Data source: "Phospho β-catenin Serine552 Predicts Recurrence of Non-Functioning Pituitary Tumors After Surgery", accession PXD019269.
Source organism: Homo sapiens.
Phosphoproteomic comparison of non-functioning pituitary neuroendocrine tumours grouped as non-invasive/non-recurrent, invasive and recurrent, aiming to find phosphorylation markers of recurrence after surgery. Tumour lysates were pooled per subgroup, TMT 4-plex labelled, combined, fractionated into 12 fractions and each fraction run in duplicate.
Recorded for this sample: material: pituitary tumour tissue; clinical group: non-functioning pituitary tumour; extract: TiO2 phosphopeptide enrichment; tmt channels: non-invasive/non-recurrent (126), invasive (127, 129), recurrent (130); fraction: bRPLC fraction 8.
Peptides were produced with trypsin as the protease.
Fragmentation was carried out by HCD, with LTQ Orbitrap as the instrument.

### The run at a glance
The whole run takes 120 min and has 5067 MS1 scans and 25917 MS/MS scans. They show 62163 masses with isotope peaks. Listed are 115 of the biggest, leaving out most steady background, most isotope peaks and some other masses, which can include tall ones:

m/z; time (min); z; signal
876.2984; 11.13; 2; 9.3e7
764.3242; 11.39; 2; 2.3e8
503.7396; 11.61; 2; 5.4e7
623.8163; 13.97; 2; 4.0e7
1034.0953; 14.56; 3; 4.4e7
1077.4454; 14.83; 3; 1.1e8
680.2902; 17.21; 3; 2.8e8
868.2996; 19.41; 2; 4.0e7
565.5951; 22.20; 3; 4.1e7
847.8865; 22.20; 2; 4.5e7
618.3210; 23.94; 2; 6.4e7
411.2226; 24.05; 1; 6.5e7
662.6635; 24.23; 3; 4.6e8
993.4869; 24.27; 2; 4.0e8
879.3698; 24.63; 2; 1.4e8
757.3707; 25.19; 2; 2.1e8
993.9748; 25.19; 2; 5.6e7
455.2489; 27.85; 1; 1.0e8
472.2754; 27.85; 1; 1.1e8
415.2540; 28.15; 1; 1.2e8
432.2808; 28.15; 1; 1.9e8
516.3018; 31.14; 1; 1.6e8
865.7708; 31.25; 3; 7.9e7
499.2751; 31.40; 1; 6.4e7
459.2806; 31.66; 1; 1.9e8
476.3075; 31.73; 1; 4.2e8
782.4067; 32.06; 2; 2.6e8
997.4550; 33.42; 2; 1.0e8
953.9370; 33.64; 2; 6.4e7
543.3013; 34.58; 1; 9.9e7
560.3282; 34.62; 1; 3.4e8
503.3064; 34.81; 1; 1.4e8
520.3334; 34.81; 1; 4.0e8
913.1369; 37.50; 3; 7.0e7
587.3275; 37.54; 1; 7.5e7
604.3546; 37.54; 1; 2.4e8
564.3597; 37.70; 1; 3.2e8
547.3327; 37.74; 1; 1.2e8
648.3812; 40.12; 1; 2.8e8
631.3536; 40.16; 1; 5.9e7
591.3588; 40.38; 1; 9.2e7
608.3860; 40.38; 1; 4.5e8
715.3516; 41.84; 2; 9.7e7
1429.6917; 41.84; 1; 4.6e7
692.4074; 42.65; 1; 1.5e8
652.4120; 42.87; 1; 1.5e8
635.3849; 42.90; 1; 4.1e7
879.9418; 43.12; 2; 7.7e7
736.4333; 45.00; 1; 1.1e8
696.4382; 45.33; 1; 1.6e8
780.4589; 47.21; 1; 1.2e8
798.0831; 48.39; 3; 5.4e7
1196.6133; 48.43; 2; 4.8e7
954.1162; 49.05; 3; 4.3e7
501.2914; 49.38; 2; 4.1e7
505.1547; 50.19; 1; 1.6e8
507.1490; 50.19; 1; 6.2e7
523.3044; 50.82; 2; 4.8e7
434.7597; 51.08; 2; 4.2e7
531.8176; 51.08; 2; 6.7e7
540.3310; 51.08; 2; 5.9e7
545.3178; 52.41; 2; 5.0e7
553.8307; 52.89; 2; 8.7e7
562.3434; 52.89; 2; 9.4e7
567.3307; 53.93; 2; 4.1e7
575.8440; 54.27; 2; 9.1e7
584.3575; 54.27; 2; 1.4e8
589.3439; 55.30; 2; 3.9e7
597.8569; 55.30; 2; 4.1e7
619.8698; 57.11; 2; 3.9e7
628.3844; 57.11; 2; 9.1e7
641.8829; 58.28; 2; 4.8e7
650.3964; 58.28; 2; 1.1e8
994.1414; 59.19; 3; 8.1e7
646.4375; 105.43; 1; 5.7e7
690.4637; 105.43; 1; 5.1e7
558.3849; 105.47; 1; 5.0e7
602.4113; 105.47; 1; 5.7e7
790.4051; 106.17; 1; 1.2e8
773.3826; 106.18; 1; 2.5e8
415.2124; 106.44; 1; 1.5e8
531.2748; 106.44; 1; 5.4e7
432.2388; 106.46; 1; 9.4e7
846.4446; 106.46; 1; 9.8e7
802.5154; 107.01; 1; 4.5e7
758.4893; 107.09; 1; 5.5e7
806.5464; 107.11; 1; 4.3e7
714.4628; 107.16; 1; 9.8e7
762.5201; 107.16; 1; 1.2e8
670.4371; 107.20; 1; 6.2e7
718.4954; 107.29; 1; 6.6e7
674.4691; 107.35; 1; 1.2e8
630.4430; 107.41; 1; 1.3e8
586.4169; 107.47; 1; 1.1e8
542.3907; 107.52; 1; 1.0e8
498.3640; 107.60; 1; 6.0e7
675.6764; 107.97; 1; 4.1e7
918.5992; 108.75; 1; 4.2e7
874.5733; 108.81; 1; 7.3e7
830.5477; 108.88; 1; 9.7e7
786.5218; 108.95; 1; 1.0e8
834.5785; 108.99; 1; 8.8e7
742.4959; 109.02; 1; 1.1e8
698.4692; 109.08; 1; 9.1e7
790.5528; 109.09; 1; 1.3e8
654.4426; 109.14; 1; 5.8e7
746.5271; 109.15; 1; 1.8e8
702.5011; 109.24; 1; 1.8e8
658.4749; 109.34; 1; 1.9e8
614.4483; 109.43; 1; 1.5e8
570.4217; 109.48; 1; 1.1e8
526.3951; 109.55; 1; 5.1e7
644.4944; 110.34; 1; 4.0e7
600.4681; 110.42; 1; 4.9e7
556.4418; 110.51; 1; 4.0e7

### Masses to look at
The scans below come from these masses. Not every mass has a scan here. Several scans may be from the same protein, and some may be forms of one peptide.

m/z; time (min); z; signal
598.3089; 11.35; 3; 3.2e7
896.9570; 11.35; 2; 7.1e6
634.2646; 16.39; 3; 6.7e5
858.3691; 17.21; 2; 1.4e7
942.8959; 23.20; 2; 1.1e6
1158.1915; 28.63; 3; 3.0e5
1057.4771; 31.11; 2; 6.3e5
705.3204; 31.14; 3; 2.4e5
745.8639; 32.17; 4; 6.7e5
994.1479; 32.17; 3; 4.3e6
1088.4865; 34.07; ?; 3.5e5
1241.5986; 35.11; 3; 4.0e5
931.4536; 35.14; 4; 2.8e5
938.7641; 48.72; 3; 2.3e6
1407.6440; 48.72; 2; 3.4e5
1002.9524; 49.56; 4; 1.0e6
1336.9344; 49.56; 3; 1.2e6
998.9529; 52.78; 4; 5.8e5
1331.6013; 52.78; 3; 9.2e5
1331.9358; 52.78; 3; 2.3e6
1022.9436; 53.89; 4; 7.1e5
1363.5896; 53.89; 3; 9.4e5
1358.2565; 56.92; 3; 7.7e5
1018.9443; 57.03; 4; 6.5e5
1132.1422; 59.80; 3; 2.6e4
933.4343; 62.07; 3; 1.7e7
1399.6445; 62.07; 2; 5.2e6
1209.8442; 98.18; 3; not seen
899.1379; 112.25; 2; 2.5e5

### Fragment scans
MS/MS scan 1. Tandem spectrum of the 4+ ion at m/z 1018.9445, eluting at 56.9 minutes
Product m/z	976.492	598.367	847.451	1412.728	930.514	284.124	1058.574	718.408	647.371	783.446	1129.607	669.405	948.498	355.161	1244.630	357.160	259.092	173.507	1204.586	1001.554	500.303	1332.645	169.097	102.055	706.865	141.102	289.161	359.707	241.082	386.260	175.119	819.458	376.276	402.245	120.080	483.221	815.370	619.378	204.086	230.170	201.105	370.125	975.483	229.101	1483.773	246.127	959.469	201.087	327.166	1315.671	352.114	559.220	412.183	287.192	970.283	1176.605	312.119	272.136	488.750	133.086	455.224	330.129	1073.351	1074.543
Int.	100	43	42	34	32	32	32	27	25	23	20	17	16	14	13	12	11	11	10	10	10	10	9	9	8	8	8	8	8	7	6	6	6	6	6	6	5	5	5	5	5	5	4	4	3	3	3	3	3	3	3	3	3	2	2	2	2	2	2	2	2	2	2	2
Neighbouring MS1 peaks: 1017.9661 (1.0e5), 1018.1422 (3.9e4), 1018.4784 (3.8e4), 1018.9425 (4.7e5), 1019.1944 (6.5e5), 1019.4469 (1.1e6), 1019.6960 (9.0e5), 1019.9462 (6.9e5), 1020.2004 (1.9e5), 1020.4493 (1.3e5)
Assignment: [+229.1629]-GVNFAEEPMQSDS[+79.9663]EDGEEEEAAPADAGAFNAPVINR
ID confidence: low, 50%
Competing matches: [+229.1629]-GVNFAEEPMQS[+79.9663]DSEDGEEEEAAPADAGAFNAPVINR (low, 45%)
Positional isomers that this scan does not fully resolve.
Protein: cAMP-dependent protein kinase type II-beta regulatory subunit (PRKAR2B, P31323)
Marked peaks (first sequence): 175.12 = y1, 289.16 = y2, 402.25 = y3, 598.37 = y5, 669.41 = y6, 783.45 = y7, 930.51 = y8, 1001.55 = y9, 1058.57 = y10, 1129.61 = y11, 1244.63 = y12, 1315.67 = y13, 1412.73 = y14, 706.87 = y14++, 1483.77 = y15, 287.19 = b1, 386.26 = b2, 500.30 = b3, 647.37 = b4, 718.41 = b5, 847.45 = b6, 976.49 = b7, 1204.59 = b9, 1332.65 = b10, 272.14 = y2-NH3, 959.47 = b7-NH3, 619.38 = a4, 819.46 = a6, 948.50 = a7, 141.10 = int(AP-CO), 169.10 = int(AP), 201.09 = int(AE), 201.11 = int(PM-CO), 229.10 = int(PM), 241.08 = int(EE-H2O), 259.09 = int(EE), 284.12 = int(PAD), 312.12 = int(AEE-H2O), 330.13 = int(AEE), 355.16 = int(APAD), 357.16 = int(PMQ), 412.18 = int(PADAG), 483.22 = int(PADAGA), 559.22 = int(PMQSD), 102.06 = immonium E, 120.08 = immonium F, 230.17 = whole tag

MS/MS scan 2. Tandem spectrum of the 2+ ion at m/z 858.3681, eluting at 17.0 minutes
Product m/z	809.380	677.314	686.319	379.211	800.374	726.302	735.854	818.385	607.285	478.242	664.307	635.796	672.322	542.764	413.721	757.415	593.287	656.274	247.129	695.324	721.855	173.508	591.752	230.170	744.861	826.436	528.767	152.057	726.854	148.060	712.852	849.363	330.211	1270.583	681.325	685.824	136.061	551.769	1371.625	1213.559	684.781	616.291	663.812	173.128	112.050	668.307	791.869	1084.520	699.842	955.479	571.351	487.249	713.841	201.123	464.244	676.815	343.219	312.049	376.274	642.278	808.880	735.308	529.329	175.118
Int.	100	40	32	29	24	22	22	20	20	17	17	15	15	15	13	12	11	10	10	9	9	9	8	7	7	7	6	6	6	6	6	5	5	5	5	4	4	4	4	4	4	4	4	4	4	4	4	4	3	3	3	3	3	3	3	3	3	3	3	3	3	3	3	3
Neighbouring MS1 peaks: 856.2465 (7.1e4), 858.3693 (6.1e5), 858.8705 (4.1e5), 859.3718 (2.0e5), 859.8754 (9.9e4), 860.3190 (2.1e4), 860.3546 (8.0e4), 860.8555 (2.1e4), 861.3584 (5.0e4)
Assignment: [+229.1629]-ANRADS[+79.9663]EEEGTVE
ID confidence: very high, 99%
Protein: Cytoplasmic dynein 1 intermediate chain 1 (DYNC1I1, O14576)
Marked peaks: 148.06 = y1, 247.13 = y2, 571.35 = b3, 757.42 = b5, 591.75 = b8++, 656.27 = b9++, 684.78 = b10++, 735.31 = b11++, 826.44 = b6-H3PO4, 413.72 = b6-H3PO4++, 955.48 = b7-H3PO4, 478.24 = b7-H3PO4++, 1084.52 = b8-H3PO4, 542.76 = b8-H3PO4++, 1213.56 = b9-H3PO4, 607.29 = b9-H3PO4++, 1270.58 = b10-H3PO4, 635.80 = b10-H3PO4++, 1371.63 = b11-H3PO4, 686.32 = b11-H3PO4++, 726.30 = b11-H2O++, 735.85 = b12-H3PO4++, 809.38 = prec-H3PO4++, 849.36 = prec-H2O++, 173.13 = int(TV-CO), 201.12 = int(TV), 230.17 = whole tag

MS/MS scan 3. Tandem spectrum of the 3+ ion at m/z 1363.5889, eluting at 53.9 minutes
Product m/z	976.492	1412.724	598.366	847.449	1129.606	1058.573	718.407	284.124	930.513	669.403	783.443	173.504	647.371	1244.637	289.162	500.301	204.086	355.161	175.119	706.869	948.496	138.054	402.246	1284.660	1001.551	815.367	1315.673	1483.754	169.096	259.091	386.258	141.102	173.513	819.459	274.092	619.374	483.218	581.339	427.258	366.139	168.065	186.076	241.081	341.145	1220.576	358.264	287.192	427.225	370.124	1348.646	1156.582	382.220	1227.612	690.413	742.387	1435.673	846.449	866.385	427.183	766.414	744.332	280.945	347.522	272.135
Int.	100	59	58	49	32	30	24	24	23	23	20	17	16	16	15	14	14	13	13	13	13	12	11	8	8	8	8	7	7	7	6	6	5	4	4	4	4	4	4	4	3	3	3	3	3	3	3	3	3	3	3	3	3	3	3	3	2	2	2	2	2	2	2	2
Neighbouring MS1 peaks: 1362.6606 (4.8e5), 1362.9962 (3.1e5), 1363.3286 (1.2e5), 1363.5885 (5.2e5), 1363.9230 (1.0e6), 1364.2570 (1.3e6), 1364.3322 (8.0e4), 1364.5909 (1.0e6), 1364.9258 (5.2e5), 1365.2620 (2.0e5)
Assignment: [+229.1629]-GVNFAEEPM[+15.9949]QSDS[+79.9663]EDGEEEEAAPADAGAFNAPVINR
ID confidence: high, 85%
Competing matches: [+229.1629]-GVNFAEEPM[+15.9949]QS[+79.9663]DSEDGEEEEAAPADAGAFNAPVINR (very low, 10%)
Positional isomers that this scan does not fully resolve.
Protein: cAMP-dependent protein kinase type II-beta regulatory subunit (PRKAR2B, P31323)
Marked peaks (first sequence): 175.12 = y1, 289.16 = y2, 402.25 = y3, 598.37 = y5, 669.40 = y6, 783.44 = y7, 930.51 = y8, 1001.55 = y9, 1058.57 = y10, 1129.61 = y11, 1244.64 = y12, 1315.67 = y13, 1412.72 = y14, 706.87 = y14++, 1483.75 = y15, 742.39 = y15++, 287.19 = b1, 386.26 = b2, 500.30 = b3, 647.37 = b4, 718.41 = b5, 847.45 = b6, 976.49 = b7, 1220.58 = b9, 1348.65 = b10, 1435.67 = b11, 272.14 = y2-NH3, 581.34 = y5-NH3, 766.41 = y7-NH3, 1227.61 = y12-NH3, 1156.58 = b9-CH4SO, 358.26 = a2, 619.37 = a4, 690.41 = a5, 819.46 = a6, 948.50 = a7, 141.10 = int(AP-CO), 169.10 = int(AP), 241.08 = int(EE-H2O), 259.09 = int(EE), 284.12 = int(PAD), 355.16 = int(APAD), 427.18 = int(AEEP), 483.22 = int(PADAGA)

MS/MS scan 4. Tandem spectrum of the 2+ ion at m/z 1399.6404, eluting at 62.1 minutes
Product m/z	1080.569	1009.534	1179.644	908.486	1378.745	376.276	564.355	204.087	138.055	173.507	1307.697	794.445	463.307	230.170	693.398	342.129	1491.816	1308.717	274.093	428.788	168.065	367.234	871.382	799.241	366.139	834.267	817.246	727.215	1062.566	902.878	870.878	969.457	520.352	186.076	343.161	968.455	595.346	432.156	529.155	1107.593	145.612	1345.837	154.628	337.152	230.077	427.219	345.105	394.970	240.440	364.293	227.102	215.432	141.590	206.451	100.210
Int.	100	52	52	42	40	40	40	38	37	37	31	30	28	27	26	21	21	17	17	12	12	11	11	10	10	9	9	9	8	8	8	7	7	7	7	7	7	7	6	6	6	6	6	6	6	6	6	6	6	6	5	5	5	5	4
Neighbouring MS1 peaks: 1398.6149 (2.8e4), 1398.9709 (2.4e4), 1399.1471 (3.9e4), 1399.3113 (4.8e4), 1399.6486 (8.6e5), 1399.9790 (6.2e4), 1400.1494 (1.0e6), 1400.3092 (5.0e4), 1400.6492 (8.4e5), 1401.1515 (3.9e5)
Assignment: NDDDSSEAMNDILAQVATNTETSK[+229.1629]
ID confidence: very high, 99%
Protein: AP-1 complex subunit gamma-1 (AP1G1, O43747)
Marked peaks: 376.28 = y1, 463.31 = y2, 564.36 = y3, 693.40 = y4, 794.45 = y5, 908.49 = y6, 1009.53 = y7, 1080.57 = y8, 1179.64 = y9, 1307.70 = y10, 1378.75 = y11, 1491.82 = y12, 230.08 = b2, 345.11 = b3, 834.27 = b8, 1062.57 = y8-H2O, 529.16 = b5-H2O, 817.25 = b8-NH3, 343.16 = int(NDI), 432.16 = int(AMND), 230.17 = whole tag

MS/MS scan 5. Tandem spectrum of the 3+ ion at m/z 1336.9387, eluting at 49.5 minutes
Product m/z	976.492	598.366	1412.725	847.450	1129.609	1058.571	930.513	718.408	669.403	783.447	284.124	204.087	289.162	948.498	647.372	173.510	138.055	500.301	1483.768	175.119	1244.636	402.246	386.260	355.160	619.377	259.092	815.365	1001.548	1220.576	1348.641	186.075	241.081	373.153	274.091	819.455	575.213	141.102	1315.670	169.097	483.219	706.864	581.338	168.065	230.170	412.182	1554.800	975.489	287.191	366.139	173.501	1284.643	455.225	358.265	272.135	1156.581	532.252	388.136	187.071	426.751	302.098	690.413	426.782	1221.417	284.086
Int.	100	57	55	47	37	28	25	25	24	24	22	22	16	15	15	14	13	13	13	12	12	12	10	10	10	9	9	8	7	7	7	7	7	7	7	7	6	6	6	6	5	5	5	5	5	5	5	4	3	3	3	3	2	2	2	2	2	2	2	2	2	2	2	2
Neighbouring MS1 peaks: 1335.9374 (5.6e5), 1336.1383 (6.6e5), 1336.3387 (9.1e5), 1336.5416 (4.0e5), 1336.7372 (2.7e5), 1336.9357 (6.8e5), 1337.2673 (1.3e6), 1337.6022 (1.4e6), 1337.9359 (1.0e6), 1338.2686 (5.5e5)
Relative to scan 3, the neutral mass is about 79.95 Da lighter. The peaks in common include that scan's y9, y10, y11, y12, y13, y14, y14++ and y15.
Assignment: [+229.1629]-GVNFAEEPM[+15.9949]QSDSEDGEEEEAAPADAGAFNAPVINR
ID confidence: very high, 99%
Protein: cAMP-dependent protein kinase type II-beta regulatory subunit (PRKAR2B, P31323)
Marked peaks: 175.12 = y1, 289.16 = y2, 402.25 = y3, 598.37 = y5, 669.40 = y6, 783.45 = y7, 930.51 = y8, 1001.55 = y9, 1058.57 = y10, 1129.61 = y11, 1244.64 = y12, 1315.67 = y13, 1412.73 = y14, 706.86 = y14++, 1483.77 = y15, 1554.80 = y16, 287.19 = b1, 386.26 = b2, 500.30 = b3, 647.37 = b4, 718.41 = b5, 847.45 = b6, 976.49 = b7, 1220.58 = b9, 1348.64 = b10, 272.14 = y2-NH3, 581.34 = y5-NH3, 1156.58 = b9-CH4SO, 1284.64 = b10-CH4SO, 358.27 = a2, 619.38 = a4, 690.41 = a5, 819.46 = a6, 948.50 = a7, 141.10 = int(AP-CO), 169.10 = int(AP), 187.07 = int(GE), 241.08 = int(EE-H2O), 259.09 = int(EE), 284.09 = int(EDG-H2O), 284.12 = int(PAD), 302.10 = int(EDG), 355.16 = int(APAD), 373.15 = int(PM[+15.9949]Q), 388.14 = int(EEE), 412.18 = int(PADAG), 483.22 = int(PADAGA), 575.21 = int(PM[+15.9949]QSD), 230.17 = whole tag

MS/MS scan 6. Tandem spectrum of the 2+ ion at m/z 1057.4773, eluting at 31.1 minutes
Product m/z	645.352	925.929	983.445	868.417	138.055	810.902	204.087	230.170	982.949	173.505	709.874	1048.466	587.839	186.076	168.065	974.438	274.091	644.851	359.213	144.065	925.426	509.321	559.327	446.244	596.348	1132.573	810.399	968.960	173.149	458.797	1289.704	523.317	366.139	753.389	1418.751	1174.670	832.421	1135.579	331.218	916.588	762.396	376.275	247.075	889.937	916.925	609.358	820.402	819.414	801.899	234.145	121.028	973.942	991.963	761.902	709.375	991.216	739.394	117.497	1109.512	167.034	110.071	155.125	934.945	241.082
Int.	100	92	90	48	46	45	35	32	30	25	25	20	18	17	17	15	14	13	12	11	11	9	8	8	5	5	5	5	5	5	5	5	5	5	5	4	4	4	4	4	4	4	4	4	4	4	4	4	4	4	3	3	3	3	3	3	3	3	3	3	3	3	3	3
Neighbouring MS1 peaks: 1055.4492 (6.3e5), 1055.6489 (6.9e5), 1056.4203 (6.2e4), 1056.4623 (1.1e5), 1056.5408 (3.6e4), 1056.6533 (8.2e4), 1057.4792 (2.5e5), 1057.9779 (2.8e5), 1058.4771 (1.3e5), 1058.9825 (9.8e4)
Assignment: [+229.1629]-ESLK[+229.1629]EEDESDDDNM
ID confidence: very high, 99%
Protein: Proteasome subunit alpha type-3 (PSMA3, P25788)
Marked peaks: 359.21 = b1, 446.24 = b2, 559.33 = b3, 916.59 = b4, 1174.67 = b6, 1289.70 = b7, 645.35 = b7++, 1418.75 = b8, 709.87 = b8++, 753.39 = b9++, 810.90 = b10++, 868.42 = b11++, 925.93 = b12++, 982.95 = b13++, 247.08 = y2-NH3, 801.90 = b10-H2O++, 916.93 = b12-H2O++, 973.94 = b13-H2O++, 974.44 = b13-NH3++, 331.22 = a1, 1048.47 = prec-H2O++, 230.17 = whole tag

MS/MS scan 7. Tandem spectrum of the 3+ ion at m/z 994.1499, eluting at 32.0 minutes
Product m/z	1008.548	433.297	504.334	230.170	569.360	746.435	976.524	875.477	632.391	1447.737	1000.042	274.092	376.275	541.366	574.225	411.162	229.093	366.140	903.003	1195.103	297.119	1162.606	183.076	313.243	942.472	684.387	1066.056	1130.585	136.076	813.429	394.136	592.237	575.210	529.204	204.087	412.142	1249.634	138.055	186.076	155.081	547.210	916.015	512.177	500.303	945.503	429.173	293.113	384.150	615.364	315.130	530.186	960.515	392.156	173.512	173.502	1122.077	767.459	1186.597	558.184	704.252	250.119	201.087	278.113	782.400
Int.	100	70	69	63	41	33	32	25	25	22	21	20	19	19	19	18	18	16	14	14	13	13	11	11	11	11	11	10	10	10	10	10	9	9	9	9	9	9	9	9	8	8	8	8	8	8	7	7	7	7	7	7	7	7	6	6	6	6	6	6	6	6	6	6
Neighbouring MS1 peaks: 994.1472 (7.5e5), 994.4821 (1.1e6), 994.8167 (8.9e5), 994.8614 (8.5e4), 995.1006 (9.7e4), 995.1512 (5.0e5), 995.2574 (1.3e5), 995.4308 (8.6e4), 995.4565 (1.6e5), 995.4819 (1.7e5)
Assignment: EANNYEEDPNK[+229.1629]PTSWTENQAGK[+229.1629]
ID confidence: very high, 99%
Protein: Secretogranin-3 (SCG3, Q8WXD2)
Marked peaks: 376.28 = y1, 433.30 = y2, 504.33 = y3, 632.39 = y4, 746.44 = y5, 875.48 = y6, 976.52 = y7, 1162.61 = y8, 1249.63 = y9, 1447.74 = y11, 903.00 = y12++, 1008.55 = y14++, 1066.06 = y15++, 1130.59 = y16++, 1195.10 = y17++, 201.09 = b2, 315.13 = b3, 429.17 = b4, 592.24 = b5, 615.36 = y4-NH3, 1000.04 = y14-NH3++, 1122.08 = y16-NH3++, 1186.60 = y17-NH3++, 183.08 = b2-H2O, 297.12 = b3-H2O, 411.16 = b4-H2O, 412.14 = b4-NH3, 574.23 = b5-H2O, 575.21 = b5-NH3, 704.25 = b6-NH3, 229.09 = int(NN), 250.12 = int(NY-CO), 278.11 = int(NY), 293.11 = int(YE), 392.16 = int(NNY), 569.36 = int(PNK[+229.1629]), 684.39 = int(DPNK[+229.1629]), 767.46 = int(PNK[+229.1629]PT), 136.08 = immonium Y, 230.17 = whole tag

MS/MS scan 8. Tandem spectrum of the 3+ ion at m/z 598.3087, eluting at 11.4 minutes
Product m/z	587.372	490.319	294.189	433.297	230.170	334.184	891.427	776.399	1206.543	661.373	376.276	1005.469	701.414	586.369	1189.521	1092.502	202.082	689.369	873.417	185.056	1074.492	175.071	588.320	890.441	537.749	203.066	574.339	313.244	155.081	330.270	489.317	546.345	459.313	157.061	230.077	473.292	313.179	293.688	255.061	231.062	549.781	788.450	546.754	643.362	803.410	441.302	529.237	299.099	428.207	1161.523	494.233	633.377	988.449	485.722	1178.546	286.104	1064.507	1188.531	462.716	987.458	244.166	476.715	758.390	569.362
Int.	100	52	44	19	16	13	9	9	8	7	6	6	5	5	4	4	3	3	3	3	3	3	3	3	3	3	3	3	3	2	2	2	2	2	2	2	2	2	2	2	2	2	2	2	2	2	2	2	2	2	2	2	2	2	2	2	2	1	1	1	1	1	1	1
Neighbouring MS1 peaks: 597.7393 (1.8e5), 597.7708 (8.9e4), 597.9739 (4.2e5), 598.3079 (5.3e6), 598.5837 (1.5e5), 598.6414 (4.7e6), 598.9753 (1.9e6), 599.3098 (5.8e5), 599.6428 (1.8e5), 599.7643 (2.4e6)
Assignment: DSTK[+229.1629]DDNSNPGGK[+229.1629]
ID confidence: very high, 99%
Protein: Secretogranin-3 (SCG3, Q8WXD2)
Marked peaks: 376.28 = y1, 433.30 = y2, 490.32 = y3, 587.37 = y4, 294.19 = y4++, 701.41 = y5, 788.45 = y6, 203.07 = b2, 661.37 = b4, 776.40 = b5, 891.43 = b6, 1005.47 = b7, 1092.50 = b8, 546.75 = b8++, 1206.54 = b9, 473.29 = y3-NH3, 569.36 = y4-H2O, 185.06 = b2-H2O, 286.10 = b3-H2O, 643.36 = b4-H2O, 758.39 = b5-H2O, 873.42 = b6-H2O, 987.46 = b7-H2O, 988.45 = b7-NH3, 494.23 = b7-H2O++, 1074.49 = b8-H2O, 537.75 = b8-H2O++, 1188.53 = b9-H2O, 1189.52 = b9-NH3, 175.07 = a2, 633.38 = a4, 1064.51 = a8, 1178.55 = a9, 155.08 = int(PG), 202.08 = int(NS), 230.08 = int(DN), 231.06 = int(DD), 441.30 = int(TK[+229.1629]-H2O), 459.31 = int(TK[+229.1629]), 546.35 = int(STK[+229.1629]), 574.34 = int(TK[+229.1629]D), 588.32 = int(K[+229.1629]DD), 689.37 = int(TK[+229.1629]DD), 230.17 = whole tag

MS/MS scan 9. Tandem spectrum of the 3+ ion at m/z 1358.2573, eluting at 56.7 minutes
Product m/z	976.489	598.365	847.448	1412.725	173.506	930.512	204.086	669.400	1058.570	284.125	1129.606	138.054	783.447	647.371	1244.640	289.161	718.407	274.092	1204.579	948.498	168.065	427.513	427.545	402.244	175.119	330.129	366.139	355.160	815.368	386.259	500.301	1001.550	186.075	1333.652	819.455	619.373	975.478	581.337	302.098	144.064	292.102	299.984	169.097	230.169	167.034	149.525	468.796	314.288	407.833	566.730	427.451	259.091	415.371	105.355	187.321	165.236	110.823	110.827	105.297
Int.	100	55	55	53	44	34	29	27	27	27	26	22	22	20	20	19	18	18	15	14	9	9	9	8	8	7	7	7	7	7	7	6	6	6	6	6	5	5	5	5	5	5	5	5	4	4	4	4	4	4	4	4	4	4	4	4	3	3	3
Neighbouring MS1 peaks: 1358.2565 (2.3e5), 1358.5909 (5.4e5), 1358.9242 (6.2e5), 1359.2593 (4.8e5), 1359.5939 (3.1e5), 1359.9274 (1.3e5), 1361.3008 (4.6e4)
Compared with scan 3, this peptide measures about 15.99 Da lighter. Recurring here: that scan's y6, y7, y8, y9, y10, y11, y12 and y14. Moved by the same mass: that scan's b9 to 1204.58.
Assignment: [+229.1629]-GVNFAEEPMQS[+79.9663]DSEDGEEEEAAPADAGAFNAPVINR
ID confidence: low, 50%
Competing matches: [+229.1629]-GVNFAEEPMQSDS[+79.9663]EDGEEEEAAPADAGAFNAPVINR (low, 45%)
Positional isomers that this scan does not fully resolve.
Protein: cAMP-dependent protein kinase type II-beta regulatory subunit (PRKAR2B, P31323)
Marked peaks (first sequence): 175.12 = y1, 289.16 = y2, 402.24 = y3, 598.37 = y5, 669.40 = y6, 783.45 = y7, 930.51 = y8, 1001.55 = y9, 1058.57 = y10, 1129.61 = y11, 1244.64 = y12, 1412.73 = y14, 386.26 = b2, 500.30 = b3, 647.37 = b4, 718.41 = b5, 847.45 = b6, 976.49 = b7, 1204.58 = b9, 581.34 = y5-NH3, 619.37 = a4, 819.46 = a6, 948.50 = a7, 169.10 = int(AP), 259.09 = int(EE), 284.13 = int(PAD), 302.10 = int(EDG), 330.13 = int(AEE), 355.16 = int(APAD), 230.17 = whole tag

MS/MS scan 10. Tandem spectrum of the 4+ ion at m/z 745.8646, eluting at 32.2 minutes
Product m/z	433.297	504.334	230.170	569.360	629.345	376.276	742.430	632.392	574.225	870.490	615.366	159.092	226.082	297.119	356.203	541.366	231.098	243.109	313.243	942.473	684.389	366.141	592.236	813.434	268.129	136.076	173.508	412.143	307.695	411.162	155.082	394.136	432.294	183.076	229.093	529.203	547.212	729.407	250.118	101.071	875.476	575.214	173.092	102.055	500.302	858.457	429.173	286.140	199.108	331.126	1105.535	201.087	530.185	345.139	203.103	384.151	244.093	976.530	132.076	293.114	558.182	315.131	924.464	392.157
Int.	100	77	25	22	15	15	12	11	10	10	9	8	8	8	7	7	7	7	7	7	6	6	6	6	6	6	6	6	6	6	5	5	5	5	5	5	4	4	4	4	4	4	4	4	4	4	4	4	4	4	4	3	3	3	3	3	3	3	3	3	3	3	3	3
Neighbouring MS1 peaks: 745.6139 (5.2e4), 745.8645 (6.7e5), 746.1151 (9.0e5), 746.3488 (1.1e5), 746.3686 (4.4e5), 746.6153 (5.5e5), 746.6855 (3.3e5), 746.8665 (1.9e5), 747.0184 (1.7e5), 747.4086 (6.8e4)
Same neutral mass as scan 7, in a different charge state and at about the same time. Recurring here: scan 7's b4, b5, y1, y2, y3, y4, y6 and y7.
Assignment: EANNYEEDPNK[+229.1629]PTSWTENQAGK[+229.1629]
ID confidence: high, 90%
Protein: Secretogranin-3 (SCG3, Q8WXD2)
Marked peaks: 376.28 = y1, 433.30 = y2, 504.33 = y3, 632.39 = y4, 875.48 = y6, 976.53 = y7, 201.09 = b2, 315.13 = b3, 429.17 = b4, 592.24 = b5, 615.37 = y4-NH3, 729.41 = y5-NH3, 858.46 = y6-NH3, 183.08 = b2-H2O, 297.12 = b3-H2O, 411.16 = b4-H2O, 412.14 = b4-NH3, 574.23 = b5-H2O, 575.21 = b5-NH3, 102.06 = a1, 173.09 = a2, 199.11 = int(PT), 203.10 = int(TE-CO), 226.08 = int(EN-H2O), 229.09 = int(NN), 231.10 = int(TE), 243.11 = int(NQ), 244.09 = int(EN), 268.13 = int(PTS-H2O), 286.14 = int(PTS), 293.11 = int(YE), 345.14 = int(TEN), 392.16 = int(NNY), 569.36 = int(PNK[+229.1629]), 684.39 = int(DPNK[+229.1629]), 101.07 = immonium Q, 136.08 = immonium Y, 159.09 = immonium W, 230.17 = whole tag

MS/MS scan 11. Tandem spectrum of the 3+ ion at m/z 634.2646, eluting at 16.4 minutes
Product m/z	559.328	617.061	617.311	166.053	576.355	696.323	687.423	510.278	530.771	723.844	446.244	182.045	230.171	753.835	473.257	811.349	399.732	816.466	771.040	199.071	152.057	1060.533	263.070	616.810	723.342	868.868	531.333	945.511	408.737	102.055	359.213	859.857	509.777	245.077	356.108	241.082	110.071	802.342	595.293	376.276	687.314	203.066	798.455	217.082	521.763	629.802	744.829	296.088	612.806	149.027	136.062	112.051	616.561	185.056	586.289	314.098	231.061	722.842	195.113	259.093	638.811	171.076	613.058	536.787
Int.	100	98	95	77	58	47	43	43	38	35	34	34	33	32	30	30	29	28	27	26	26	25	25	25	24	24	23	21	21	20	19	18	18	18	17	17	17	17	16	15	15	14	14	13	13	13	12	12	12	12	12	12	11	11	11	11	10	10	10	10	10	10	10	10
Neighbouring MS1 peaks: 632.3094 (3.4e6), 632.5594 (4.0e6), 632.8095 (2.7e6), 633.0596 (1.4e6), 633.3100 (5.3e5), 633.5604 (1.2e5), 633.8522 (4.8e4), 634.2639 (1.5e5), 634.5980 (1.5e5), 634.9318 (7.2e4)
Assignment: ESLK[+229.1629]EEDESDDDNM[+15.9949]
ID confidence: very high, 99%
Protein: Proteasome subunit alpha type-3 (PSMA3, P25788)
Marked peaks: 166.05 = y1, 217.08 = b2, 687.42 = b4, 816.47 = b5, 408.74 = b5++, 945.51 = b6, 473.26 = b6++, 1060.53 = b7, 530.77 = b7++, 595.29 = b8++, 638.81 = b9++, 696.32 = b10++, 753.84 = b11++, 811.35 = b12++, 263.07 = y2-NH3, 199.07 = b2-H2O, 798.46 = b5-H2O, 399.73 = b5-H2O++, 521.76 = b7-H2O++, 586.29 = b8-H2O++, 629.80 = b9-H2O++, 687.31 = b10-H2O++, 744.83 = b11-H2O++, 802.34 = b12-H2O++, 859.86 = b13-NH3++, 102.06 = a1, 230.17 = whole tag

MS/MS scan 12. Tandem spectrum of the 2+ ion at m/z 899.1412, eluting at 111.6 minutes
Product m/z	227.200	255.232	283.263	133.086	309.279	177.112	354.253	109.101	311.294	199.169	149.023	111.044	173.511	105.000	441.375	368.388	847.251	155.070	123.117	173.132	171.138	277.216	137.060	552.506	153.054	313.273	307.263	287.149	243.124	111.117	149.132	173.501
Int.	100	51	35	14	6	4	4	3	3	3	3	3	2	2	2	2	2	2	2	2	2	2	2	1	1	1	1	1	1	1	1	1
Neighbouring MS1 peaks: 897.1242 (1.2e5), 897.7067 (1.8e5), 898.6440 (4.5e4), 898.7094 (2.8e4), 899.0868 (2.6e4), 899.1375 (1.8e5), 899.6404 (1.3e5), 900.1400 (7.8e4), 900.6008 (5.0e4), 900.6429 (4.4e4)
Assignment: unassigned

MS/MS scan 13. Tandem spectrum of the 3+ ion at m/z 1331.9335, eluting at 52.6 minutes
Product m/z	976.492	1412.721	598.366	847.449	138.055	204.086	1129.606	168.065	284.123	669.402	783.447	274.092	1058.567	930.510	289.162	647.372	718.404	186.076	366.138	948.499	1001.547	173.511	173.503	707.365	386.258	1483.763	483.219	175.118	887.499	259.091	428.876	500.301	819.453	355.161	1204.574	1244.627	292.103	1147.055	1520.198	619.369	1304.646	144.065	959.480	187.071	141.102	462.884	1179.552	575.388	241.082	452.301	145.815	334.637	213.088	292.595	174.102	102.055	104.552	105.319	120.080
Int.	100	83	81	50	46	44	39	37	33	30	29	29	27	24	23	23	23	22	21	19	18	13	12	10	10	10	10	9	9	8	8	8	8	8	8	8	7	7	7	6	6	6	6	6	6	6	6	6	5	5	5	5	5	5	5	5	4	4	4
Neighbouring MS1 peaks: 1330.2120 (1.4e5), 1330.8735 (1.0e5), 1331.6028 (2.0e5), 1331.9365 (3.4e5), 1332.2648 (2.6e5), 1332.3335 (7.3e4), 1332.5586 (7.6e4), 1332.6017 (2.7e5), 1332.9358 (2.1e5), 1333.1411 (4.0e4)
Assignment: [+229.1629]-GVNFAEEPMQSDSEDGEEEEAAPADAGAFNAPVINR via the M+1 peak
ID confidence: high, 95%
Protein: cAMP-dependent protein kinase type II-beta regulatory subunit (PRKAR2B, P31323)
Marked peaks: 175.12 = y1, 289.16 = y2, 598.37 = y5, 669.40 = y6, 783.45 = y7, 930.51 = y8, 1001.55 = y9, 1058.57 = y10, 1129.61 = y11, 1244.63 = y12, 1412.72 = y14, 1483.76 = y15, 386.26 = b2, 500.30 = b3, 647.37 = b4, 718.40 = b5, 847.45 = b6, 976.49 = b7, 1204.57 = b9, 819.45 = a6, 948.50 = a7, 187.07 = int(GE), 241.08 = int(EE-H2O), 259.09 = int(EE), 284.12 = int(PAD), 355.16 = int(APAD), 483.22 = int(PADAGA), 102.06 = immonium E, 120.08 = immonium F

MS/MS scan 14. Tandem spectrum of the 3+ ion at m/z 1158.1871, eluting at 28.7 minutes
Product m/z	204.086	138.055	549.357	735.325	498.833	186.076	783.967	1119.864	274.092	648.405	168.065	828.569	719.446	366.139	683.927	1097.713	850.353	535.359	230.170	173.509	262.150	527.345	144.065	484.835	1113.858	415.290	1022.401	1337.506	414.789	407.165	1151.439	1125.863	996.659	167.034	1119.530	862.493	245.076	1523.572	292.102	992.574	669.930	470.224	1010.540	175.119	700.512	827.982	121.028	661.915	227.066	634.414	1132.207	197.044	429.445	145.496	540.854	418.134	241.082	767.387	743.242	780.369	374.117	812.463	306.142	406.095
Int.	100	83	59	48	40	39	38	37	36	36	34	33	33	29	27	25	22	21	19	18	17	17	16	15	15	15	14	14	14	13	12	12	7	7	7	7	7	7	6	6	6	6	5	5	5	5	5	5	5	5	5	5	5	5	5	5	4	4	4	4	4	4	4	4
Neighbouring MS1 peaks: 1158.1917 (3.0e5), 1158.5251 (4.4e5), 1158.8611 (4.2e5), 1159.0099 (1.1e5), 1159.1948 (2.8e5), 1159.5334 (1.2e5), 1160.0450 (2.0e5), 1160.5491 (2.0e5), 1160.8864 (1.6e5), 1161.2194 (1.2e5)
Assignment: [+229.1629]-LK[+229.1629]QPATPTAAESS[+79.9663]EGEGEEGDDGGETESR
ID confidence: low, 50%
Competing matches: [+229.1629]-LK[+229.1629]QPATPTAAES[+79.9663]SEGEGEEGDDGGETESR (low, 45%)
Positional isomers that this scan does not fully resolve.
Protein: ATPase WRNIP1 (WRNIP1, Q96S55)
Marked peaks (first sequence): 175.12 = y1, 262.15 = y2, 735.33 = y7, 850.35 = y8, 1022.40 = y10, 1151.44 = y11, 1337.51 = y13, 1523.57 = y15, 700.51 = b2, 828.57 = b3, 414.79 = b3++, 996.66 = b5, 498.83 = b5++, 1097.71 = b6, 549.36 = b6++, 648.41 = b8++, 683.93 = b9++, 719.45 = b10++, 783.97 = b11++, 470.22 = int(PTAAE), 230.17 = whole tag, 415.29 = b3++ 13C

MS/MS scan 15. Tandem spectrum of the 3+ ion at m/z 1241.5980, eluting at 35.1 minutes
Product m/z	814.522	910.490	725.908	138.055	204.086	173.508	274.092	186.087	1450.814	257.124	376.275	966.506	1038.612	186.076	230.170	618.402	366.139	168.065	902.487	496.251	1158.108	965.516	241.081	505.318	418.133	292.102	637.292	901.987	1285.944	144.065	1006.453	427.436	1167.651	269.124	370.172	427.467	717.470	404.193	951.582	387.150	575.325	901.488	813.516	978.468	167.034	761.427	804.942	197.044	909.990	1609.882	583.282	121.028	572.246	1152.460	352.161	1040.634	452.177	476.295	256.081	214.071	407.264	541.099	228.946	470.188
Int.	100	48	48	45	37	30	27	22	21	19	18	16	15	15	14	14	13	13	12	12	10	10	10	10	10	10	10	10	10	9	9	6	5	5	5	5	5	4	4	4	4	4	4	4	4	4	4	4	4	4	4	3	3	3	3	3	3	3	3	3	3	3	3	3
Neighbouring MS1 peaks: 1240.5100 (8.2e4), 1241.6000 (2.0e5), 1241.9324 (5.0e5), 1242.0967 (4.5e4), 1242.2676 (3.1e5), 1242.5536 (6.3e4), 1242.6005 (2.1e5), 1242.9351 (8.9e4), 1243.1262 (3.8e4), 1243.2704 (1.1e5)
Assignment: NAAFGQSGGAGSDSNSPGNVQPNSAPSVESHPVLEK[+229.1629]
ID confidence: high, 90%
Protein: YTH domain-containing family protein 1 (YTHDF1, Q9BYJ9)
Marked peaks: 376.28 = y1, 505.32 = y2, 618.40 = y3, 717.47 = y4, 814.52 = y5, 951.58 = y6, 476.30 = y6++, 1038.61 = y7, 1167.65 = y8, 1450.81 = y11, 725.91 = y11++, 761.43 = y12++, 804.94 = y13++, 910.49 = y15++, 1158.11 = y20++, 186.09 = b2, 257.12 = b3, 404.19 = b4, 575.33 = y8-H2O++, 901.49 = y15-H2O++, 965.52 = y16-H2O++, 572.25 = b6-NH3, 269.12 = int(PGN), 370.17 = int(PNSA), 496.25 = int(PGNVQ), 637.29 = int(PSVESH), 230.17 = whole tag

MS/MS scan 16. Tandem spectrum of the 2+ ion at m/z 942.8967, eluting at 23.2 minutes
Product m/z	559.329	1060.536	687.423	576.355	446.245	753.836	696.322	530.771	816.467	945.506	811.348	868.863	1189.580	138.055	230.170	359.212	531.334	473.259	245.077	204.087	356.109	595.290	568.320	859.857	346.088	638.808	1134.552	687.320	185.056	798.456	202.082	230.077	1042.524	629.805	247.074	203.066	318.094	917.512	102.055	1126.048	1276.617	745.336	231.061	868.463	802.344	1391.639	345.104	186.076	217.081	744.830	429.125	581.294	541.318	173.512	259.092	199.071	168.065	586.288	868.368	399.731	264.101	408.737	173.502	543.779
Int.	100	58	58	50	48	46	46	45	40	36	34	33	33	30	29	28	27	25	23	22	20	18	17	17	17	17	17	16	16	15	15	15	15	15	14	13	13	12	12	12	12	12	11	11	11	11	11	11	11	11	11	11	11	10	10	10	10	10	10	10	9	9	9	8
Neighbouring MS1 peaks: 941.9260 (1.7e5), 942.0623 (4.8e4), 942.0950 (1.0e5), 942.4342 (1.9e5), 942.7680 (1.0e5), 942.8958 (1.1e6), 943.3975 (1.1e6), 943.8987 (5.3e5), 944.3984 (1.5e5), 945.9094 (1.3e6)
Compared with scan 6, this peptide measures about 229.16 Da lighter. Shifted by that mass, divided by the ion's charge: that scan's b2 to 217.08, b4 to 687.42, b6 to 945.51, b7 to 1060.54, b7++ to 530.77.
Assignment: ESLK[+229.1629]EEDESDDDNM
ID confidence: very high, 99%
Protein: Proteasome subunit alpha type-3 (PSMA3, P25788)
Marked peaks: 264.10 = y2, 217.08 = b2, 687.42 = b4, 816.47 = b5, 945.51 = b6, 1060.54 = b7, 530.77 = b7++, 1189.58 = b8, 595.29 = b8++, 1276.62 = b9, 638.81 = b9++, 1391.64 = b10, 696.32 = b10++, 753.84 = b11++, 811.35 = b12++, 868.37 = b13++, 247.07 = y2-NH3, 199.07 = b2-H2O, 798.46 = b5-H2O, 1042.52 = b7-H2O, 586.29 = b8-H2O++, 629.81 = b9-H2O++, 687.32 = b10-H2O++, 744.83 = b11-H2O++, 802.34 = b12-H2O++, 859.86 = b13-NH3++, 102.06 = a1, 917.51 = a6, 185.06 = int(SD-H2O), 202.08 = int(DN-CO), 203.07 = int(SD), 230.08 = int(DN), 231.06 = int(DD), 245.08 = int(ED), 259.09 = int(EE), 318.09 = int(SDD), 345.10 = int(DDN), 346.09 = int(DDD), 230.17 = whole tag, 745.34 = b11-H2O++ 13C

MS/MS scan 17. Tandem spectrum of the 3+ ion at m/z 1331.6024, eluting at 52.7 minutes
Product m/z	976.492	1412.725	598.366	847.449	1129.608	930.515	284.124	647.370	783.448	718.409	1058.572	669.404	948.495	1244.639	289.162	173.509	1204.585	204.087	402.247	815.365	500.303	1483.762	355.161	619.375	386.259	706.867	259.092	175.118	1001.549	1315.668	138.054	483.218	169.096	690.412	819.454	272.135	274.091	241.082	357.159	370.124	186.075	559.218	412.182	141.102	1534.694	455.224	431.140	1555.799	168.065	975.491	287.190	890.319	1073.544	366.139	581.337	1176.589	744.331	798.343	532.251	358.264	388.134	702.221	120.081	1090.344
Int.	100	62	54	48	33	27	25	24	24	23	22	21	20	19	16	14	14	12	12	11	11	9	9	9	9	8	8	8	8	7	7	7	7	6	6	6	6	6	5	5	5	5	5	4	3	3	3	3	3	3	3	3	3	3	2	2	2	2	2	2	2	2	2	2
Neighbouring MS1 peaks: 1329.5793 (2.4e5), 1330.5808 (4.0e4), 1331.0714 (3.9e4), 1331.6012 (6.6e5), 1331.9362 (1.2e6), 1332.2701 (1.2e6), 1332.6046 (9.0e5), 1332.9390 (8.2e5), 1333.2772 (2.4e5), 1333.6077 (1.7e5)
Against scan 5, the neutral mass is about 16.01 Da lighter. Shared peaks include that scan's y9, y10, y11, y12, y13, y14, y14++ and y15. Shifted by that mass: that scan's b9 to 1204.59.
Assignment: [+229.1629]-GVNFAEEPMQSDSEDGEEEEAAPADAGAFNAPVINR
ID confidence: very high, 99%
Protein: cAMP-dependent protein kinase type II-beta regulatory subunit (PRKAR2B, P31323)
Marked peaks: 175.12 = y1, 289.16 = y2, 402.25 = y3, 598.37 = y5, 669.40 = y6, 783.45 = y7, 930.52 = y8, 1001.55 = y9, 1058.57 = y10, 1129.61 = y11, 1244.64 = y12, 1315.67 = y13, 1412.73 = y14, 706.87 = y14++, 1483.76 = y15, 287.19 = b1, 386.26 = b2, 500.30 = b3, 647.37 = b4, 718.41 = b5, 847.45 = b6, 976.49 = b7, 1073.54 = b8, 1204.59 = b9, 1534.69 = b12, 272.14 = y2-NH3, 581.34 = y5-NH3, 358.26 = a2, 619.38 = a4, 690.41 = a5, 819.45 = a6, 948.50 = a7, 1176.59 = a9, 141.10 = int(AP-CO), 169.10 = int(AP), 241.08 = int(EE-H2O), 259.09 = int(EE), 284.12 = int(PAD), 355.16 = int(APAD), 357.16 = int(PMQ), 370.12 = int(EEE-H2O), 388.13 = int(EEE), 412.18 = int(PADAG), 431.14 = int(EDGE), 483.22 = int(PADAGA), 559.22 = int(PMQSD), 120.08 = immonium F

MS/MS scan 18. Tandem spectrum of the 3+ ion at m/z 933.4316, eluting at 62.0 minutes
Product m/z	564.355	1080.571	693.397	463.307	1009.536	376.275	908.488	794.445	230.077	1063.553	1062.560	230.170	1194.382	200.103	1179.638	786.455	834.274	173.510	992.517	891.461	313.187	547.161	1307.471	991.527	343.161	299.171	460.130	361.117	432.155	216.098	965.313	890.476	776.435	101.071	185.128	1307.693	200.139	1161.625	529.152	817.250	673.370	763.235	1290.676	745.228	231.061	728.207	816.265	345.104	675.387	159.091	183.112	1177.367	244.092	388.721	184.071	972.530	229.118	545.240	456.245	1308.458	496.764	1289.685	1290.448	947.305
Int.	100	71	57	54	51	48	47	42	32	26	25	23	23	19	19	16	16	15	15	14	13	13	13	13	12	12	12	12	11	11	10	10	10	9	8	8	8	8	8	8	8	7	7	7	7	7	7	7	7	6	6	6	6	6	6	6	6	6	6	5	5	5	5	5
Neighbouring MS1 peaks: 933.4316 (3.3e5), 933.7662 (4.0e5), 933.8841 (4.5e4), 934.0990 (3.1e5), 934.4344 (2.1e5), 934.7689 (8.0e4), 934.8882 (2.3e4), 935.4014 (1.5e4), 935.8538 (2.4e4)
Same neutral mass as scan 4, at another charge and at about the same time. Shared peaks include that scan's y3, y4, y5, y6, y7, y8, y9 and y10.
Assignment: NDDDSSEAMNDILAQVATNTETSK[+229.1629]
ID confidence: very high, 99%
Protein: AP-1 complex subunit gamma-1 (AP1G1, O43747)
Marked peaks: 376.28 = y1, 463.31 = y2, 564.36 = y3, 693.40 = y4, 794.45 = y5, 908.49 = y6, 1009.54 = y7, 1080.57 = y8, 1179.64 = y9, 1307.69 = y10, 230.08 = b2, 345.10 = b3, 460.13 = b4, 547.16 = b5, 763.24 = b7, 834.27 = b8, 965.31 = b9, 1194.38 = b11, 1307.47 = b12, 675.39 = y4-H2O, 776.44 = y5-H2O, 388.72 = y5-H2O++, 890.48 = y6-H2O, 891.46 = y6-NH3, 991.53 = y7-H2O, 992.52 = y7-NH3, 1062.56 = y8-H2O, 1063.55 = y8-NH3, 1161.63 = y9-H2O, 1289.69 = y10-H2O, 1290.68 = y10-NH3, 529.15 = b5-H2O, 745.23 = b7-H2O, 816.27 = b8-H2O, 817.25 = b8-NH3, 947.31 = b9-H2O, 1177.37 = b11-NH3, 1290.45 = b12-NH3, 185.13 = int(LA), 200.10 = int(AQ), 216.10 = int(TN), 229.12 = int(DI), 231.06 = int(DD), 299.17 = int(AQV), 313.19 = int(LAQ), 343.16 = int(NDI), 361.12 = int(MND), 432.16 = int(AMND), 456.25 = int(NDIL), 101.07 = immonium Q, 230.17 = whole tag

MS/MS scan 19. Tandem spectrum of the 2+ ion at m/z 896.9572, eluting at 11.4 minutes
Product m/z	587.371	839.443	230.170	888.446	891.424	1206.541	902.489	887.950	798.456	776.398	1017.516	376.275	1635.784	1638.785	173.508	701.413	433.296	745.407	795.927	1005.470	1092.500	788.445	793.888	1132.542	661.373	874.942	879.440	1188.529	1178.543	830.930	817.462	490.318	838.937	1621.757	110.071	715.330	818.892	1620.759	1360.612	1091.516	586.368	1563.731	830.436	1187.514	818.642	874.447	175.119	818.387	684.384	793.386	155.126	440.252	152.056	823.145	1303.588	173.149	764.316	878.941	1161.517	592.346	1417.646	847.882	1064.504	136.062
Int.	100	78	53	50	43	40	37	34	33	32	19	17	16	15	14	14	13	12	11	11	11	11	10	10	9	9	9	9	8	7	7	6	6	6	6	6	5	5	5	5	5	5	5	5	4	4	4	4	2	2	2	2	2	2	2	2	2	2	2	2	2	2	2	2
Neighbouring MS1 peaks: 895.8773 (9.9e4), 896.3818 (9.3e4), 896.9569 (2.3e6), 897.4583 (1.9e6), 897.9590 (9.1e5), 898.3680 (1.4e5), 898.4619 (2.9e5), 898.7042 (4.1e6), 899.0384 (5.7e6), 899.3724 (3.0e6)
Same neutral mass as scan 8, at another charge and at about the same time. Recurring here: scan 8's b8, b9, y1, y2, y3, y4, y5 and y6.
Assignment: DSTK[+229.1629]DDNSNPGGK[+229.1629]
ID confidence: very high, 99%
Protein: Secretogranin-3 (SCG3, Q8WXD2)
Marked peaks: 376.28 = y1, 433.30 = y2, 490.32 = y3, 587.37 = y4, 701.41 = y5, 788.45 = y6, 902.49 = y7, 1017.52 = y8, 1132.54 = y9, 745.41 = y10++, 795.93 = y11++, 839.44 = y12++, 661.37 = b4, 776.40 = b5, 891.42 = b6, 1005.47 = b7, 1092.50 = b8, 1206.54 = b9, 1303.59 = b10, 1360.61 = b11, 1417.65 = b12, 684.38 = y5-NH3, 830.44 = y12-H2O++, 830.93 = y12-NH3++, 1188.53 = b9-H2O, 1064.50 = a8, 1178.54 = a9, 887.95 = prec-H2O++, 888.45 = prec-NH3++, 230.17 = whole tag

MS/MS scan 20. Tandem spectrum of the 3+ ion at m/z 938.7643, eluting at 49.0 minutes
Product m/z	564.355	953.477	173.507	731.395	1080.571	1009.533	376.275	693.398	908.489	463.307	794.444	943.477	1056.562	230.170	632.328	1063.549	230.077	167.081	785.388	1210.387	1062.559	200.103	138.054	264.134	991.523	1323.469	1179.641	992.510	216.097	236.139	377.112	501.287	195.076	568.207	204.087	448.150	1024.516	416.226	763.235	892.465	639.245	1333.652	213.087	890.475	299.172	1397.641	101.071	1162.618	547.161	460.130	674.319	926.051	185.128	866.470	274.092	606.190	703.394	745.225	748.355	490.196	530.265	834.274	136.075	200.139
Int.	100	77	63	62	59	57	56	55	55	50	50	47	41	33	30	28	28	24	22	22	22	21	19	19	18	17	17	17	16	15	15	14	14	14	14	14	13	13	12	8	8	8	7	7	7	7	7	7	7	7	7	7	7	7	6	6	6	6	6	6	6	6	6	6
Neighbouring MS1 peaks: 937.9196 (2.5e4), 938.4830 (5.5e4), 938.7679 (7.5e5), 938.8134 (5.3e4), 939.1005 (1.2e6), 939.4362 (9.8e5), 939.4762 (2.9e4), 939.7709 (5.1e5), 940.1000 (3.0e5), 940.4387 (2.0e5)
Compared with scan 18, this peptide measures about 16.00 Da heavier. Shared peaks include scan 18's y2, y3, y4, y5, y6, y7, y8 and y9. Moved by the same mass: that scan's b11 to 1210.39, b12 to 1323.47.
Assignment: NDDDSSEAM[+15.9949]NDILAQVATNTETSK[+229.1629]
ID confidence: very high, 99%
Protein: AP-1 complex subunit gamma-1 (AP1G1, O43747)
Marked peaks: 376.28 = y1, 463.31 = y2, 564.36 = y3, 693.40 = y4, 794.44 = y5, 908.49 = y6, 1009.53 = y7, 1080.57 = y8, 1179.64 = y9, 230.08 = b2, 460.13 = b4, 547.16 = b5, 763.24 = b7, 834.27 = b8, 1210.39 = b11, 1323.47 = b12, 890.48 = y6-H2O, 991.52 = y7-H2O, 992.51 = y7-NH3, 1062.56 = y8-H2O, 1063.55 = y8-NH3, 1162.62 = y9-NH3, 745.23 = b7-H2O, 185.13 = int(LA), 200.10 = int(AQ), 216.10 = int(TN), 299.17 = int(AQV), 377.11 = int(M[+15.9949]ND), 448.15 = int(AM[+15.9949]ND), 490.20 = int(M[+15.9949]NDI), 101.07 = immonium Q, 230.17 = whole tag

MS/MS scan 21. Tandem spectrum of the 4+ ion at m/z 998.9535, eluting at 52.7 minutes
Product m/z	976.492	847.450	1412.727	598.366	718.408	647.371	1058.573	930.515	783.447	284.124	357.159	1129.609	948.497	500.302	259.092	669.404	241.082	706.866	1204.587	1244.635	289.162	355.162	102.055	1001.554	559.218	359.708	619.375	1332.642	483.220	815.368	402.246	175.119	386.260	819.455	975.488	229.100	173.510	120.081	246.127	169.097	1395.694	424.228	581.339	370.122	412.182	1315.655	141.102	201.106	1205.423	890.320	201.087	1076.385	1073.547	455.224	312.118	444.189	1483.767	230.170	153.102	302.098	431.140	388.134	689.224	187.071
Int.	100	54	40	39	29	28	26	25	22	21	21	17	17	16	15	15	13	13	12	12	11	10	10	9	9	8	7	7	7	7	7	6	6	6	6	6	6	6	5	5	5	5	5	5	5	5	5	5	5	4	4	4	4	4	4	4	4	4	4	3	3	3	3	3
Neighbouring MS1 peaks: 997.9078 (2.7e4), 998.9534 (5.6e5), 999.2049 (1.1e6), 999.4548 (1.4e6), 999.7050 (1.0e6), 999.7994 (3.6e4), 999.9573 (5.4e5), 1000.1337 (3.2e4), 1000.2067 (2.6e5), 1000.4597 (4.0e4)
The same neutral mass as scan 17, in a different charge state and at about the same time. Recurring here: that scan's y8, y9, y10, y11, y12, y14, y14++ and y15.
Assignment: [+229.1629]-GVNFAEEPMQSDSEDGEEEEAAPADAGAFNAPVINR
ID confidence: very high, 99%
Protein: cAMP-dependent protein kinase type II-beta regulatory subunit (PRKAR2B, P31323)
Marked peaks: 175.12 = y1, 289.16 = y2, 402.25 = y3, 598.37 = y5, 669.40 = y6, 783.45 = y7, 930.52 = y8, 1001.55 = y9, 1058.57 = y10, 1129.61 = y11, 1244.64 = y12, 1412.73 = y14, 706.87 = y14++, 1483.77 = y15, 386.26 = b2, 500.30 = b3, 647.37 = b4, 718.41 = b5, 847.45 = b6, 976.49 = b7, 1073.55 = b8, 1204.59 = b9, 1332.64 = b10, 581.34 = y5-NH3, 1395.69 = y14-NH3, 619.38 = a4, 819.46 = a6, 948.50 = a7, 141.10 = int(AP-CO), 169.10 = int(AP), 187.07 = int(GE), 201.09 = int(AE), 201.11 = int(PM-CO), 229.10 = int(PM), 241.08 = int(EE-H2O), 259.09 = int(EE), 284.12 = int(PAD), 302.10 = int(EDG), 355.16 = int(APAD), 357.16 = int(PMQ), 370.12 = int(EEE-H2O), 388.13 = int(EEE), 412.18 = int(PADAG), 431.14 = int(EDGE), 444.19 = int(PMQS), 483.22 = int(PADAGA), 559.22 = int(PMQSD), 102.06 = immonium E, 120.08 = immonium F, 230.17 = whole tag

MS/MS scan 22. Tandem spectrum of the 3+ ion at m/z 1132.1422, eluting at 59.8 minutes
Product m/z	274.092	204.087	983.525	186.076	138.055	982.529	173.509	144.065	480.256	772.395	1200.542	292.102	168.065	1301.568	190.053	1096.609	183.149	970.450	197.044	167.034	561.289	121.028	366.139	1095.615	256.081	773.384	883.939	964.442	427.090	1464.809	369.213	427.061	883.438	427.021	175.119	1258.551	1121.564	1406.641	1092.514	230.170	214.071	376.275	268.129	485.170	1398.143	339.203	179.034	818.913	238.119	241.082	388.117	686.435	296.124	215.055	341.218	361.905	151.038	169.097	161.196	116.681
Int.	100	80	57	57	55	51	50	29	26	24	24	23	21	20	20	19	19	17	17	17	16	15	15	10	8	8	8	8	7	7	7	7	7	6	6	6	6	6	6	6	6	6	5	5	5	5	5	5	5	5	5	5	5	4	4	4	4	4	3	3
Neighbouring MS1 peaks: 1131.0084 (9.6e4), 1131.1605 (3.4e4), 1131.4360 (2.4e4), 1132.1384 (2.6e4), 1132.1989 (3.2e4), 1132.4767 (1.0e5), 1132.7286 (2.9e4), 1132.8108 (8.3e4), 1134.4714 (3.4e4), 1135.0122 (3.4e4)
Assignment: [+42.0106]-M[+15.9949]DT[+79.9663]PPLSDSESESDESLVTDRELQDAFSR
ID confidence: high, 90%
Protein: Probable rRNA-processing protein EBP2 (EBNA1BP2, Q99848)
Marked peaks: 175.12 = y1, 480.26 = y4, 1121.56 = y9, 561.29 = y9++, 818.91 = y14++, 883.44 = y15++, 1092.51 = y19++, 1200.54 = y21++, 1301.57 = y23++, 1406.64 = y25++, 970.45 = y26+++, 190.05 = b1, 241.08 = b2-CH4SO, 388.12 = b3-H3PO4, 485.17 = b4-H3PO4, 883.94 = y15++ 13C

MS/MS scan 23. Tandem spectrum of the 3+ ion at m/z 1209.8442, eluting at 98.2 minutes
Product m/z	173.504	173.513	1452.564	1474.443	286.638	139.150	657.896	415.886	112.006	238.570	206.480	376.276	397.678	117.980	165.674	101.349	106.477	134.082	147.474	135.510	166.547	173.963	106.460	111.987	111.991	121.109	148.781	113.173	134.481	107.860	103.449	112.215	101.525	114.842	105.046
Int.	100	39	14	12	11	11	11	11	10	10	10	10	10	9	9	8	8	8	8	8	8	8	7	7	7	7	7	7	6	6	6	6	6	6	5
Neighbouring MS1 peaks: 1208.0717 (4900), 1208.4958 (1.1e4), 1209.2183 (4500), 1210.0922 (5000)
Assignment: unknown

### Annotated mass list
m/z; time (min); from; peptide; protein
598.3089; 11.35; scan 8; DSTK[+229.1629]DDNSNPGGK[+229.1629]; SCG3
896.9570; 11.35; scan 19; DSTK[+229.1629]DDNSNPGGK[+229.1629]; SCG3
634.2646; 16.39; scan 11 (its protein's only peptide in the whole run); ESLK[+229.1629]EEDESDDDNM[+15.9949]; PSMA3 (rests on one peptide)
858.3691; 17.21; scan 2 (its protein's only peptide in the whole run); [+229.1629]-ANRADS[+79.9663]EEEGTVE; DYNC1I1 (rests on one peptide)
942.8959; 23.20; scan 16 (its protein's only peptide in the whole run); ESLK[+229.1629]EEDESDDDNM; PSMA3 (rests on one peptide)
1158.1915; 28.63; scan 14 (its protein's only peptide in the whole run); [+229.1629]-LK[+229.1629]QPATPTAAESS[+79.9663]EGEGEEGDDGGETESR (site uncertain); WRNIP1 (rests on one peptide)
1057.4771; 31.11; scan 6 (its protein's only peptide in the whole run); [+229.1629]-ESLK[+229.1629]EEDESDDDNM; PSMA3 (rests on one peptide)
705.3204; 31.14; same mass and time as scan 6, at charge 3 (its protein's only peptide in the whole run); [+229.1629]-ESLK[+229.1629]EEDESDDDNM; PSMA3 (rests on one peptide)
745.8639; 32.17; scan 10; EANNYEEDPNK[+229.1629]PTSWTENQAGK[+229.1629]; SCG3
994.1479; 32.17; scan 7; EANNYEEDPNK[+229.1629]PTSWTENQAGK[+229.1629]; SCG3
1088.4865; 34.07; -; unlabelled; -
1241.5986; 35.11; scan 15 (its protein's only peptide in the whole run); NAAFGQSGGAGSDSNSPGNVQPNSAPSVESHPVLEK[+229.1629]; YTHDF1 (rests on one peptide)
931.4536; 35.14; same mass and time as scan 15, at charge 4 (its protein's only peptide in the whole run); NAAFGQSGGAGSDSNSPGNVQPNSAPSVESHPVLEK[+229.1629]; YTHDF1 (rests on one peptide)
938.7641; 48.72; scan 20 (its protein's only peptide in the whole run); NDDDSSEAM[+15.9949]NDILAQVATNTETSK[+229.1629]; AP1G1 (rests on one peptide)
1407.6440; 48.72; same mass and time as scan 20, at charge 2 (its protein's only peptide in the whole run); NDDDSSEAM[+15.9949]NDILAQVATNTETSK[+229.1629]; AP1G1 (rests on one peptide)
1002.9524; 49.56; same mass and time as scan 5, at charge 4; [+229.1629]-GVNFAEEPM[+15.9949]QSDSEDGEEEEAAPADAGAFNAPVINR; PRKAR2B
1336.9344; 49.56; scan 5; [+229.1629]-GVNFAEEPM[+15.9949]QSDSEDGEEEEAAPADAGAFNAPVINR; PRKAR2B
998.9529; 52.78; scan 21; [+229.1629]-GVNFAEEPMQSDSEDGEEEEAAPADAGAFNAPVINR; PRKAR2B
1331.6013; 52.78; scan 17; [+229.1629]-GVNFAEEPMQSDSEDGEEEEAAPADAGAFNAPVINR; PRKAR2B
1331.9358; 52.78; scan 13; [+229.1629]-GVNFAEEPMQSDSEDGEEEEAAPADAGAFNAPVINR via the M+1 peak; PRKAR2B
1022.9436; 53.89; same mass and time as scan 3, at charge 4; [+229.1629]-GVNFAEEPM[+15.9949]QSDS[+79.9663]EDGEEEEAAPADAGAFNAPVINR (site uncertain); PRKAR2B
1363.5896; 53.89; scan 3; [+229.1629]-GVNFAEEPM[+15.9949]QSDS[+79.9663]EDGEEEEAAPADAGAFNAPVINR (site uncertain); PRKAR2B
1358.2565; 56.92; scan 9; [+229.1629]-GVNFAEEPMQS[+79.9663]DSEDGEEEEAAPADAGAFNAPVINR (site uncertain); PRKAR2B
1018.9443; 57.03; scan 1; [+229.1629]-GVNFAEEPMQSDS[+79.9663]EDGEEEEAAPADAGAFNAPVINR (site uncertain); PRKAR2B
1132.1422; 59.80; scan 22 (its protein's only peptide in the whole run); [+42.0106]-M[+15.9949]DT[+79.9663]PPLSDSESESDESLVTDRELQDAFSR; EBNA1BP2 (rests on one peptide)
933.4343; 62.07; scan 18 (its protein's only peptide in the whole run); NDDDSSEAMNDILAQVATNTETSK[+229.1629]; AP1G1 (rests on one peptide)
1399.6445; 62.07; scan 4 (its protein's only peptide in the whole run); NDDDSSEAMNDILAQVATNTETSK[+229.1629]; AP1G1 (rests on one peptide)
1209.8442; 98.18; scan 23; unlabelled; -
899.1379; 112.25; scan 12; unlabelled; -

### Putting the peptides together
- Scans 7, 8, 10 and 19: 2 peptides of Secretogranin-3 (SCG3, Q8WXD2). These scans cover residues 204-225 and 385-397 of its 468 residues.